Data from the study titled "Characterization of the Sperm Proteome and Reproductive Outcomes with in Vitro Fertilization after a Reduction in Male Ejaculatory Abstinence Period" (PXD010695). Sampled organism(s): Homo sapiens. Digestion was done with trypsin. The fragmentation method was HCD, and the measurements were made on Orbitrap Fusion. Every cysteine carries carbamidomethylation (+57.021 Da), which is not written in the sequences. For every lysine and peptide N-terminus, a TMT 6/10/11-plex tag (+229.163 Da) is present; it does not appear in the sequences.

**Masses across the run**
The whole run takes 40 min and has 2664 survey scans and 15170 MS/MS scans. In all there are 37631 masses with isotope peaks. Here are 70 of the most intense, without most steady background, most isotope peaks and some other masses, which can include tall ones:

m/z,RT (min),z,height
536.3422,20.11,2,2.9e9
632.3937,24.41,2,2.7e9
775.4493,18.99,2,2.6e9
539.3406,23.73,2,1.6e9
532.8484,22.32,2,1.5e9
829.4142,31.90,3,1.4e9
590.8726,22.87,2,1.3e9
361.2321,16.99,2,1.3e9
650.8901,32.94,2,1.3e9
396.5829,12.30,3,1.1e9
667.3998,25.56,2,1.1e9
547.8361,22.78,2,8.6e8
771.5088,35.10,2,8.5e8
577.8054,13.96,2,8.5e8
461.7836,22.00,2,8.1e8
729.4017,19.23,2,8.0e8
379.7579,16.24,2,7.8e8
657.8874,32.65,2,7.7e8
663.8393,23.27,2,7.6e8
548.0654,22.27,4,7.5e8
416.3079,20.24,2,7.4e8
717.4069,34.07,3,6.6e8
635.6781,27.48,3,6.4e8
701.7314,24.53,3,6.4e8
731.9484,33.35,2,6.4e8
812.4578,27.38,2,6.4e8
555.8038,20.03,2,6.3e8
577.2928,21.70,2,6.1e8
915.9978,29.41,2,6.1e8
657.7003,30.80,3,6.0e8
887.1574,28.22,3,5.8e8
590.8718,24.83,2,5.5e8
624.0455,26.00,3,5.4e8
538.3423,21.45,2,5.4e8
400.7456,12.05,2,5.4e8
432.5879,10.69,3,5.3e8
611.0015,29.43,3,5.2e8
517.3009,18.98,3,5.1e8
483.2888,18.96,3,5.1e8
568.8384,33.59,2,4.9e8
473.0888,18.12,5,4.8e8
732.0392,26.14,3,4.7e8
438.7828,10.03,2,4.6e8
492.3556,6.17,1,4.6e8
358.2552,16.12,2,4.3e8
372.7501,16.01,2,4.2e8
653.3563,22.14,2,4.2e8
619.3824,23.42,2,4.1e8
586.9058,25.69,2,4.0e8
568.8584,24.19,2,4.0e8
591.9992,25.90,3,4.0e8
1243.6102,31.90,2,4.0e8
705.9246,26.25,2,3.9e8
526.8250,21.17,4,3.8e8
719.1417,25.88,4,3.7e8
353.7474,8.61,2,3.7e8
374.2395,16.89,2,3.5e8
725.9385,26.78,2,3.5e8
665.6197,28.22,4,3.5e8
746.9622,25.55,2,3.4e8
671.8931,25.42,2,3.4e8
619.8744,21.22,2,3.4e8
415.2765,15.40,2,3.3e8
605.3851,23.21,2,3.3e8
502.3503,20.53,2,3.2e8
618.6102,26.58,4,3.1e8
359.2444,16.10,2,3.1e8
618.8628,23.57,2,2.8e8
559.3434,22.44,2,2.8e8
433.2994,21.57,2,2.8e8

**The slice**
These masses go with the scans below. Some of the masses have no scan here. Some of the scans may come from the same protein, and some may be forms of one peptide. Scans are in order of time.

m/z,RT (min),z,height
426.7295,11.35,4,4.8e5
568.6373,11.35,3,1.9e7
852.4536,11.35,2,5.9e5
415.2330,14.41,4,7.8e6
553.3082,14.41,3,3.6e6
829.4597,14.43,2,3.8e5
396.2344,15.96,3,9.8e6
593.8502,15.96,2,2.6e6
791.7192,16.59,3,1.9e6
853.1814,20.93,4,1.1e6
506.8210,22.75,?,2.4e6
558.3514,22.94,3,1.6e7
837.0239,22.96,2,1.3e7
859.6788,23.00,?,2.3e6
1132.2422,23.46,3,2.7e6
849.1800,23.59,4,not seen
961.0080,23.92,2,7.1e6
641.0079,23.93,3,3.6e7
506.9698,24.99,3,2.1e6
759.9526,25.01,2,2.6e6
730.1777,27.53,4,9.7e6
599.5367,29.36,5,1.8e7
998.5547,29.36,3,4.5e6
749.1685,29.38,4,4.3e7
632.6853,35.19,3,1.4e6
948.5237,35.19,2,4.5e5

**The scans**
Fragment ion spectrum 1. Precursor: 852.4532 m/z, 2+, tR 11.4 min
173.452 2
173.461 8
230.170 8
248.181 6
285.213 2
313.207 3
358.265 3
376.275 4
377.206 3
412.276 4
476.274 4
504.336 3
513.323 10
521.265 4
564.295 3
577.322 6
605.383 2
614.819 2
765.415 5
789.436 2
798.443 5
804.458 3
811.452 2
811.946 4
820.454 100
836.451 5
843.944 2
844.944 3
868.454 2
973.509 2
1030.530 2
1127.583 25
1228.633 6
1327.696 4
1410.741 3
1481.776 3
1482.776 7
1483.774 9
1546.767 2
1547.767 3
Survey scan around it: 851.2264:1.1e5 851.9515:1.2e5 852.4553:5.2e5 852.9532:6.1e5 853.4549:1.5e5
Proposed sequence: M[+15.9949]VTPGHACTQK - 99%
Protein: Fructose-bisphosphate aldolase A (ALDOA, P04075)
Annotated peaks: 230.170 = cleaved tag | 358.265 = y1-H2O | 376.275 = y1 | 377.206 = b1 | 412.276 = b2-CH4SO | 476.274 = b2 | 504.336 = y2 | 513.323 = b3-CH4SO | 564.295 = y8++ | 577.322 = b3 | 605.383 = y3 | 614.819 = y9++ | 765.415 = y4 | 804.458 = b6-CH4SO | 820.454 = precursor-CH4SO++ | 836.451 = y5 | 843.944 = precursor-NH3++ | 868.454 = b6 | 973.509 = y6 | 1030.530 = y7 | 1127.583 = y8 | 1228.633 = y9 | 1327.696 = y10

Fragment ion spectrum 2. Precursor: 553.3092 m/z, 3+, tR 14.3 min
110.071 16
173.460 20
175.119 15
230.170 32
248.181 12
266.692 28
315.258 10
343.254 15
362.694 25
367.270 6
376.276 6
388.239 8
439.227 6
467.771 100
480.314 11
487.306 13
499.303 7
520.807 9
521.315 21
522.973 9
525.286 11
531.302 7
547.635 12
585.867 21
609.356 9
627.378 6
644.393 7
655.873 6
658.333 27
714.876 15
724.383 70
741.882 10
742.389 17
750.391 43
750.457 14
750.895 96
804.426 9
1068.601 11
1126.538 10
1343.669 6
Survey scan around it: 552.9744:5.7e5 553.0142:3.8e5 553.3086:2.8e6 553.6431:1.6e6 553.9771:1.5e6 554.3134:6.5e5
Proposed sequence: LHEDLCEKR - 99%
Protein: Leucine-rich repeat-containing protein 47 (LRRC47, Q8N1G4)
Annotated peaks: 110.071 = immonium H | 175.119 = y1 | 230.170 = cleaved tag | 266.692 = y2++ | 315.258 = a1 | 343.254 = b1 | 362.694 = b4++ | 439.227 = y8+++ | 467.771 = y5++ | 480.314 = b2 | 487.306 = internal EK | 525.286 = y6++ | 547.635 = precursor-NH3+++ | 609.356 = b3 | 644.393 = y3-NH3 | 658.333 = y8++ | 724.383 = b4 | 804.426 = y4-NH3 | 1126.538 = b7

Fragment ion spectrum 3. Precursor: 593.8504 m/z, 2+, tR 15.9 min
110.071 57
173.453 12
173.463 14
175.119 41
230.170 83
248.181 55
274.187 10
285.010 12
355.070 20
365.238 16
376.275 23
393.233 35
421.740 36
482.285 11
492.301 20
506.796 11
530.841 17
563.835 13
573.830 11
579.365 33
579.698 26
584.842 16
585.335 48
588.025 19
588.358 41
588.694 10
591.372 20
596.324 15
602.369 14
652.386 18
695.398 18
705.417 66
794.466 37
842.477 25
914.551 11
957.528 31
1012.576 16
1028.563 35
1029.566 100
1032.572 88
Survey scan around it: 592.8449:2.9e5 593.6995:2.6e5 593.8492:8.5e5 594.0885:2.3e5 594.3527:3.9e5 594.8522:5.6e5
Proposed sequence: YVVNHLGR - 99%
Protein: NADH dehydrogenase [ubiquinone] 1 alpha subcomplex subunit 9, mitochondrial (NDUFA9, Q16795)
Annotated peaks: 110.071 = immonium H | 175.119 = y1 | 230.170 = cleaved tag | 365.238 = a1 | 393.233 = b1 | 421.740 = b5++ | 482.285 = y4 | 492.301 = b2 | 506.796 = b7++ | 584.842 = precursor-H2O++ | 585.335 = precursor-NH3++ | 591.372 = b3 | 596.324 = y5 | 695.398 = y6 | 705.417 = b4 | 794.466 = y7 | 842.477 = b5 | 1012.576 = b7

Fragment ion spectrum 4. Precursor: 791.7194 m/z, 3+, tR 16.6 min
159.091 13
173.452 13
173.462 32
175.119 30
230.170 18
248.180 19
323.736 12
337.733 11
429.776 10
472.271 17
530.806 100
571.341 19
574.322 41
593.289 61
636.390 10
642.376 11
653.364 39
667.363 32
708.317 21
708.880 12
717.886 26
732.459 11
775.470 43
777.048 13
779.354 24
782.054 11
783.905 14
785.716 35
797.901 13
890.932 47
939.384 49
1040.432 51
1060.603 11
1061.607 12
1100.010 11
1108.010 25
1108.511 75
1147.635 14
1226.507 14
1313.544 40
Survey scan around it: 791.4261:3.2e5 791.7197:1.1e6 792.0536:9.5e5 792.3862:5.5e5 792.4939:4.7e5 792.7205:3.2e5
Proposed sequence: KSPSSDSWTCADTSTER - 99%
Protein: ADP-ribosylation factor GTPase-activating protein 1 (ARFGAP1, Q8N6T3)
Annotated peaks: 159.091 = immonium W | 175.119 = y1 | 230.170 = cleaved tag | 337.733 = b2++ | 429.776 = b4++ | 530.806 = b6++ | 574.322 = b7++ | 593.289 = y5 | 667.363 = b8++ | 708.317 = y6 | 708.880 = b9-H2O++ | 717.886 = b9++ | 779.354 = y7 | 785.716 = precursor-H2O+++ | 797.901 = b10++ | 890.932 = b12++ | 939.384 = y8 | 1040.432 = y9 | 1060.603 = b6 | 1061.607 = b6 iso1 | 1100.010 = b16++ | 1147.635 = b7 | 1226.507 = y10 | 1313.544 = y11

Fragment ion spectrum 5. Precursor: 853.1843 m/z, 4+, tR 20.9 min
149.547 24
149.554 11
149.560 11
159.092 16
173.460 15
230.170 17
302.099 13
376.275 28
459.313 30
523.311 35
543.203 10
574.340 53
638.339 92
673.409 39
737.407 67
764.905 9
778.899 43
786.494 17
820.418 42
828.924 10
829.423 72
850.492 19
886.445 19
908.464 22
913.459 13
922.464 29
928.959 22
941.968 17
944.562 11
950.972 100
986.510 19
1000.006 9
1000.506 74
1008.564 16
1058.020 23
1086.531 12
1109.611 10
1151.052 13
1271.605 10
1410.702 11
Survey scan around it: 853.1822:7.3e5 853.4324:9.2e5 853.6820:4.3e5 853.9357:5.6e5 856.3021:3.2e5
Proposed sequence: AKHTQENCETWGVN[+0.9840]GETGTLVDM[+15.9949]K - 98%
Protein: T-complex protein 1 subunit gamma (CCT3, P49368)
Annotated peaks: 159.092 = immonium W | 230.170 = cleaved tag | 302.099 = internal N[+0.9840]GE | 376.275 = y1 | 459.313 = y2-CH4SO | 523.311 = y2 | 574.340 = y3-CH4SO | 638.339 = y3 | 673.409 = y4-CH4SO | 737.407 = y4 | 778.899 = b9++ | 786.494 = y5-CH4SO | 820.418 = b10-H2O++ | 829.423 = b10++ | 850.492 = y5 | 913.459 = b11-H2O++ | 922.464 = b11++ | 941.968 = b12-H2O++ | 944.562 = y7-CH4SO | 950.972 = b12++ | 1000.506 = b13++ | 1008.564 = y7 | 1058.020 = b14++ | 1086.531 = b15++ | 1109.611 = y8 | 1151.052 = b16++ | 1271.605 = b19-H2O++ | 1410.702 = y11

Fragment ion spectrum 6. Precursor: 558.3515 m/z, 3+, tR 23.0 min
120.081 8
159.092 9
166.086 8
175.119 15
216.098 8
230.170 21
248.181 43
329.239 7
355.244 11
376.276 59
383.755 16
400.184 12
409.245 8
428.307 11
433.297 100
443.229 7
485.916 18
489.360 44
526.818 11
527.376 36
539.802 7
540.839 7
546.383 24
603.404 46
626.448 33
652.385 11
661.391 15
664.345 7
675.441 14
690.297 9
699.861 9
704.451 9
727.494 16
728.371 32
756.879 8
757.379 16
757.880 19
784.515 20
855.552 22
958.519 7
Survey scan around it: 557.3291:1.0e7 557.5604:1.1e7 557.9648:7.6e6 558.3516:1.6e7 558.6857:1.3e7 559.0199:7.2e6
Proposed sequence: VVVVTGANTGIGK - 99%
Protein: Retinol dehydrogenase 11 (RDH11, Q8TC12)
Annotated peaks: 216.098 = internal NT | 230.170 = cleaved tag | 329.239 = b1 | 376.276 = y1 | 428.307 = b2 | 433.297 = y2 | 527.376 = b3 | 546.383 = y3 | 603.404 = y4 | 626.448 = b4 | 704.451 = y5 | 727.494 = b5 | 784.515 = b6 | 855.552 = b7

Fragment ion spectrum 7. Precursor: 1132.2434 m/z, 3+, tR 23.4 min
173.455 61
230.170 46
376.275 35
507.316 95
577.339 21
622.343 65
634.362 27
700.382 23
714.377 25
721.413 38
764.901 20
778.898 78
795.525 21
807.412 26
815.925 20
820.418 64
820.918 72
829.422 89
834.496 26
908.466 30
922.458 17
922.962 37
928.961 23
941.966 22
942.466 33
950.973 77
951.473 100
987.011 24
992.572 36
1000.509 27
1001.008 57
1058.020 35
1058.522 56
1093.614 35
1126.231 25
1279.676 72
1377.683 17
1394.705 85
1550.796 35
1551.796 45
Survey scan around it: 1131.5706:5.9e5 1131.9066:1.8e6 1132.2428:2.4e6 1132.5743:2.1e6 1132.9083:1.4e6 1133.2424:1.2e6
Proposed sequence: AKHTQENCETWGVN[+0.9840]GETGTLVDMK isolated at M+1 - 90%
Protein: T-complex protein 1 subunit gamma (CCT3, P49368)
Annotated peaks: 230.170 = cleaved tag | 376.275 = y1 | 507.316 = y2 | 577.339 = b6++ | 622.343 = y3 | 634.362 = b7++ | 714.377 = b8++ | 721.413 = y4 | 778.898 = b9++ | 795.525 = b3 | 820.418 = b10-H2O++ | 820.918 = b10-H2O++ iso1 | 829.422 = b10++ | 834.496 = y5 | 922.458 = b11++ | 922.962 = b11++ iso1 | 941.966 = b12-H2O++ | 942.466 = b12-NH3++ | 950.973 = b12++ | 951.473 = b12++ iso1 | 992.572 = y7 | 1000.509 = b13++ | 1001.008 = b13++ iso1 | 1058.020 = b14++ | 1058.522 = b14++ iso1 | 1093.614 = y8 | 1126.231 = precursor-NH3+++ | 1279.676 = y10 | 1377.683 = y11-NH3 | 1394.705 = y11 | 1550.796 = y13 | 1551.796 = y13 iso1

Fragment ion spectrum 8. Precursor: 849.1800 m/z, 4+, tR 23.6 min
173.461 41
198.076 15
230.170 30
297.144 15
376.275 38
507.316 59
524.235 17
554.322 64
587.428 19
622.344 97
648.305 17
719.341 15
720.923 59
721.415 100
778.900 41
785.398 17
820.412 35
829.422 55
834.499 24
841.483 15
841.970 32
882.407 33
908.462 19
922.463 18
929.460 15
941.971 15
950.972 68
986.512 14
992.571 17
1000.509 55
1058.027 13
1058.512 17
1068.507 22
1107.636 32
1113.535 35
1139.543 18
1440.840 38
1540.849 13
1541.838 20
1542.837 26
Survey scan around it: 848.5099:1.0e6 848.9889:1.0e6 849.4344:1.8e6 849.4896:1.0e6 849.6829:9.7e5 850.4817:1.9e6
Compared with scan 5, this peptide measures about 16.02 Da lighter. The peaks in common include that scan's b9++, b10++, b11++, b12++, b13++, b14++ and y1.
Proposed sequence: AKHTQENCETWGVN[+0.9840]GETGTLVDMK - 95%
Protein: T-complex protein 1 subunit gamma (CCT3, P49368)
Annotated peaks: 230.170 = cleaved tag | 376.275 = y1 | 507.316 = y2 | 622.344 = y3 | 721.415 = y4 | 778.900 = b9++ | 820.412 = b10-H2O++ | 829.422 = b10++ | 834.499 = y5 | 922.463 = b11++ | 941.971 = b12-H2O++ | 950.972 = b12++ | 992.571 = y7 | 1000.509 = b13++ | 1058.027 = b14++

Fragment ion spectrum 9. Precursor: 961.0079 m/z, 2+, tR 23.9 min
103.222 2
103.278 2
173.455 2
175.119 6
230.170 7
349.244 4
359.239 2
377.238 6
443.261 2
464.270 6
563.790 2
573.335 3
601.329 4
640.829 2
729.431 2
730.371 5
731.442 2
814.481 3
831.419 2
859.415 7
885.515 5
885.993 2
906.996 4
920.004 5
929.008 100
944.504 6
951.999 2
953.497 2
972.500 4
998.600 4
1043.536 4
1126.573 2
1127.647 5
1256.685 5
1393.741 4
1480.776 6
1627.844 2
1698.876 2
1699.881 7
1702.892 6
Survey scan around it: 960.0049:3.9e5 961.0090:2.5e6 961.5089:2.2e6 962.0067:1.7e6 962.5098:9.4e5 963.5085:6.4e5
Proposed sequence: FSHEEIAM[+15.9949]ATVTALR - 99%
Protein: Fructose-bisphosphate aldolase A (ALDOA, P04075)
Annotated peaks: 175.119 = y1 | 230.170 = cleaved tag | 349.244 = a1 | 359.239 = y3 | 377.238 = b1 | 443.261 = y4-NH3 | 464.270 = b2 | 573.335 = a3 | 601.329 = b3 | 730.371 = b4 | 731.442 = y7 | 814.481 = y8-CH4SO | 831.419 = a5 | 859.415 = b5 | 885.515 = y9-CH4SO | 929.008 = precursor-CH4SO++ | 944.504 = a6 | 951.999 = precursor-H2O++ | 972.500 = b6 | 998.600 = y10-CH4SO | 1043.536 = b7 | 1126.573 = b8-CH4SO | 1127.647 = y11-CH4SO | 1256.685 = y12-CH4SO | 1393.741 = y13-CH4SO | 1480.776 = y14-CH4SO

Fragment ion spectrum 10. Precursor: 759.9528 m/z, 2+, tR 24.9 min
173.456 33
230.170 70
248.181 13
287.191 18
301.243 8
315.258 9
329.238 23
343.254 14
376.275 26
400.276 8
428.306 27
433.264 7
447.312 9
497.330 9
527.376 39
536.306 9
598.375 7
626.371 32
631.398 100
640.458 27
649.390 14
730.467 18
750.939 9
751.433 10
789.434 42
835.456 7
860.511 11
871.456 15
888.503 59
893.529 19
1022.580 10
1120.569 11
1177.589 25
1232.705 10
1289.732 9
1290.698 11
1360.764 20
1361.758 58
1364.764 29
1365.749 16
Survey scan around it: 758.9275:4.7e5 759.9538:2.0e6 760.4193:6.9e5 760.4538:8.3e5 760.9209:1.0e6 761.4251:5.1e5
Proposed sequence: GPLEYVPSAK - 99%
Protein: Major vault protein (MVP, Q14764)
Annotated peaks: 230.170 = cleaved tag | 287.191 = b1 | 376.275 = y1 | 447.312 = y2 | 497.330 = b3 | 598.375 = a4 | 626.371 = b4 | 631.398 = y4 | 730.467 = y5 | 750.939 = precursor-H2O++ | 751.433 = precursor-NH3++ | 789.434 = b5 | 860.511 = a6 | 888.503 = b6 | 893.529 = y6 | 1022.580 = y7 | 1232.705 = y9
Likely interfering peptide: LGPGMADICK (2+), giving 400.276 = b2 | 536.306 = y2 | 649.390 = y3 | 835.456 = y5 | 871.456 = b7 | 1120.569 = y8 | 1177.589 = y9

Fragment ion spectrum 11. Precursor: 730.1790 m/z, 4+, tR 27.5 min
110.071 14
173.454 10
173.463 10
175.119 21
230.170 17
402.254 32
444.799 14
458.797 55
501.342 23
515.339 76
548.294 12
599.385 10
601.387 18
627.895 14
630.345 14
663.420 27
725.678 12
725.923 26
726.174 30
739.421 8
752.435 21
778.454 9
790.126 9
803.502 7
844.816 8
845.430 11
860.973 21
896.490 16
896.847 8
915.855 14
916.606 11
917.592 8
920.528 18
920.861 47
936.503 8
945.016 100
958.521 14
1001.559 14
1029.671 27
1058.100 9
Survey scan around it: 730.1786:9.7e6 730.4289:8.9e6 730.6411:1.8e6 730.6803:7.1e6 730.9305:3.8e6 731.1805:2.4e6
Proposed sequence: KSELLPAGWNNNKDLYVLR - 99%
Protein: Proteasome inhibitor PI31 subunit (PSMF1, Q92530)
Annotated peaks: 175.119 = y1 | 230.170 = cleaved tag | 402.254 = b3++ | 458.797 = b4++ | 515.339 = b5++ | 599.385 = b7++ | 627.895 = b8++ | 630.345 = y14+++ | 663.420 = y5 | 725.678 = precursor-H2O++++ | 725.923 = precursor-NH3++++ | 726.174 = precursor-NH3++++ iso1 | 739.421 = y10++ | 752.435 = b14+++ | 778.454 = y6 | 790.126 = b15+++ | 803.502 = b3 | 860.973 = y12++ | 896.490 = y13++ | 936.503 = y14-NH3++ | 945.016 = y14++ | 1001.559 = y15++ | 1029.671 = b5 | 1058.100 = y16++

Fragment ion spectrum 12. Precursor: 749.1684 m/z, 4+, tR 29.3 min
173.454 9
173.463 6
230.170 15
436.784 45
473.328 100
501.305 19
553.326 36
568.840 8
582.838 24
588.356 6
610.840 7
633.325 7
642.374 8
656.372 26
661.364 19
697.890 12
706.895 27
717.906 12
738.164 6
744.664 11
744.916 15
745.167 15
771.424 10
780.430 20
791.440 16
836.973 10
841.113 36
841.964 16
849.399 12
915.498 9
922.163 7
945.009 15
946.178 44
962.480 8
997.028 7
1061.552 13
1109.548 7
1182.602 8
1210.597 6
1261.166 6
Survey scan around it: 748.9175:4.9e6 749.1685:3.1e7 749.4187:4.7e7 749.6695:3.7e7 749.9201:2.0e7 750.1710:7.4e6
Proposed sequence: KIGDEYFTFITDCKDPK - 99%
Protein: T-complex protein 1 subunit gamma (CCT3, P49368)
Annotated peaks: 230.170 = cleaved tag | 436.784 = b4++ | 473.328 = y2 | 501.305 = b5++ | 553.326 = y5++ | 582.838 = b6++ | 588.356 = y3 | 610.840 = y6++ | 633.325 = internal DCK | 656.372 = b7++ | 661.364 = y7++ | 697.890 = b8-H2O++ | 706.895 = b8++ | 717.906 = y8++ | 744.664 = precursor-H2O++++ | 744.916 = precursor-NH3++++ | 745.167 = precursor-NH3++++ iso1 | 771.424 = b9-H2O++ | 780.430 = b9++ | 791.440 = y9++ | 836.973 = b10++ | 841.113 = b15+++ | 841.964 = y10++ | 915.498 = y11++ | 945.009 = b12++ | 997.028 = y12++ | 1061.552 = y13++ | 1261.166 = b15++

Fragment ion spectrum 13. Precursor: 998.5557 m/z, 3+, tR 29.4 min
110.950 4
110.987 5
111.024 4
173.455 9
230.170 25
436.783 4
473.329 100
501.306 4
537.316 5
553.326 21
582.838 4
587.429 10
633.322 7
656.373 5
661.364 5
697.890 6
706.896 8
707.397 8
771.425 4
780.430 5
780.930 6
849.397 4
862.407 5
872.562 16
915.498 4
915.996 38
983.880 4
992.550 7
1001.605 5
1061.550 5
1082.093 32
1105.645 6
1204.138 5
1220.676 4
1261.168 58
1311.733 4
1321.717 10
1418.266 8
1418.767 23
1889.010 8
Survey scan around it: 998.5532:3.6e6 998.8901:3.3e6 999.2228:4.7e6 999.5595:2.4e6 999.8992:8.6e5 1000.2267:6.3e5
The same neutral mass as scan 12, in a different charge state and at about the same time. Shared peaks include that scan's b8++, b9++, b15++, y2, y5++, y7++, y11++ and y13++.
Proposed sequence: KIGDEYFTFITDCKDPK - 99%
Protein: T-complex protein 1 subunit gamma (CCT3, P49368)
Annotated peaks: 230.170 = cleaved tag | 436.783 = b4++ | 473.329 = y2 | 501.306 = b5++ | 553.326 = y5++ | 582.838 = b6++ | 587.429 = b1 | 633.322 = internal DCK | 656.373 = b7++ | 661.364 = y7++ | 697.890 = b8-H2O++ | 706.896 = b8++ | 707.397 = b8++ iso1 | 771.425 = b9-H2O++ | 780.430 = b9++ | 780.930 = b9++ iso1 | 872.562 = b4 | 915.498 = y11++ | 992.550 = precursor-H2O+++ | 1001.605 = b5 | 1061.550 = y13++ | 1105.645 = y5 | 1220.676 = y6 | 1261.168 = b15++ | 1311.733 = b7 | 1321.717 = y7 | 1889.010 = b12

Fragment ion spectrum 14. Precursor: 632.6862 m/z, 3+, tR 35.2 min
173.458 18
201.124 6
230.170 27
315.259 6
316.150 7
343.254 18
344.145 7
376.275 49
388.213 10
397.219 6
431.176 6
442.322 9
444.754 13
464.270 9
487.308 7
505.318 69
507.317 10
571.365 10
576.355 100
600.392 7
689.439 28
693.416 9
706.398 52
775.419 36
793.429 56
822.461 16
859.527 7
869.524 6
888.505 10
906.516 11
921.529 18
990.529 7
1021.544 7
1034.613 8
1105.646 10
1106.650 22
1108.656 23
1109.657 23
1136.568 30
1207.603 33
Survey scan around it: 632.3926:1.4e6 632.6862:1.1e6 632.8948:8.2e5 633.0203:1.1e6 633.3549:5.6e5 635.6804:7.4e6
Proposed sequence: SFLESIDDALAEK - 99%
Protein: TGF-beta-activated kinase 1 and MAP3K7-binding protein 1 (TAB1, Q15750)
Annotated peaks: 201.124 = internal SI | 230.170 = cleaved tag | 316.150 = internal SID | 344.145 = internal IDD | 376.275 = y1 | 431.176 = internal SIDD | 464.270 = b2 | 487.308 = y2-H2O | 505.318 = y2 | 576.355 = y3 | 689.439 = y4 | 706.398 = b4 | 775.419 = b5-H2O | 793.429 = b5 | 888.505 = b6-H2O | 906.516 = b6 | 990.529 = y7 | 1021.544 = b7 | 1136.568 = b8 | 1207.603 = b9
Likely interfering peptide: LVESVMK (2+), giving 442.322 = b2 | 507.317 = y2 | 571.365 = b3 | 693.416 = y4 | 822.461 = y5 | 921.529 = y6

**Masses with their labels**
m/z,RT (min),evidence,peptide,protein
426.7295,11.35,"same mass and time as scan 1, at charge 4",M[+15.9949]VTPGHACTQK,ALDOA
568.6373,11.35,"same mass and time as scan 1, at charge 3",M[+15.9949]VTPGHACTQK,ALDOA
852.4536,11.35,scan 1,M[+15.9949]VTPGHACTQK,ALDOA
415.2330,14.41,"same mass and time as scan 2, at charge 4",LHEDLCEKR,LRRC47
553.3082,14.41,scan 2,LHEDLCEKR,LRRC47
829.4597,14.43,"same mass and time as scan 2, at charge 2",LHEDLCEKR,LRRC47
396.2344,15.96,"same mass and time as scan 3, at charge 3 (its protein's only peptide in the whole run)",YVVNHLGR,NDUFA9 (rests on one peptide)
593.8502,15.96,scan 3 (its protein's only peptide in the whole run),YVVNHLGR,NDUFA9 (rests on one peptide)
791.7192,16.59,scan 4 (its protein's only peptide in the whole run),KSPSSDSWTCADTSTER,ARFGAP1 (rests on one peptide)
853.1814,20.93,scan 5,AKHTQENCETWGVN[+0.9840]GETGTLVDM[+15.9949]K,CCT3
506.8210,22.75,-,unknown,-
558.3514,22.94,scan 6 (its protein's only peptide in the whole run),VVVVTGANTGIGK,RDH11 (rests on one peptide)
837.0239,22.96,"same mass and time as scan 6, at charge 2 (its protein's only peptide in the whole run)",VVVVTGANTGIGK,RDH11 (rests on one peptide)
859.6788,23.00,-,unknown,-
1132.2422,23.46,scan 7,AKHTQENCETWGVN[+0.9840]GETGTLVDMK isolated at M+1,CCT3
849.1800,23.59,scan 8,AKHTQENCETWGVN[+0.9840]GETGTLVDMK,CCT3
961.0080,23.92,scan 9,FSHEEIAM[+15.9949]ATVTALR,ALDOA
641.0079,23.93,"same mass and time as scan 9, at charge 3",FSHEEIAM[+15.9949]ATVTALR,ALDOA
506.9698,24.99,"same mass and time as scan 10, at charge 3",GPLEYVPSAK,MVP
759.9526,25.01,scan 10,GPLEYVPSAK,MVP
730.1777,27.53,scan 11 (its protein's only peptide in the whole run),KSELLPAGWNNNKDLYVLR,PSMF1 (rests on one peptide)
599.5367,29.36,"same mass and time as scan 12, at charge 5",KIGDEYFTFITDCKDPK,CCT3
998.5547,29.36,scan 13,KIGDEYFTFITDCKDPK,CCT3
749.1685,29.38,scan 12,KIGDEYFTFITDCKDPK,CCT3
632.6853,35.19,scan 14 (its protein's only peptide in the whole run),SFLESIDDALAEK,TAB1 (rests on one peptide)
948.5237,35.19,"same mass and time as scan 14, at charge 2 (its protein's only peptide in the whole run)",SFLESIDDALAEK,TAB1 (rests on one peptide)

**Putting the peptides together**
- Scans 1 and 9: 2 peptides of Fructose-bisphosphate aldolase A (ALDOA, P04075). These scans cover residues 233-258 of its 364 residues.
- Scans 5, 7, 8, 12 and 13: 2 peptides of T-complex protein 1 subunit gamma (CCT3, P49368). These scans cover residues 354-370 and 468-491 of its 545 residues.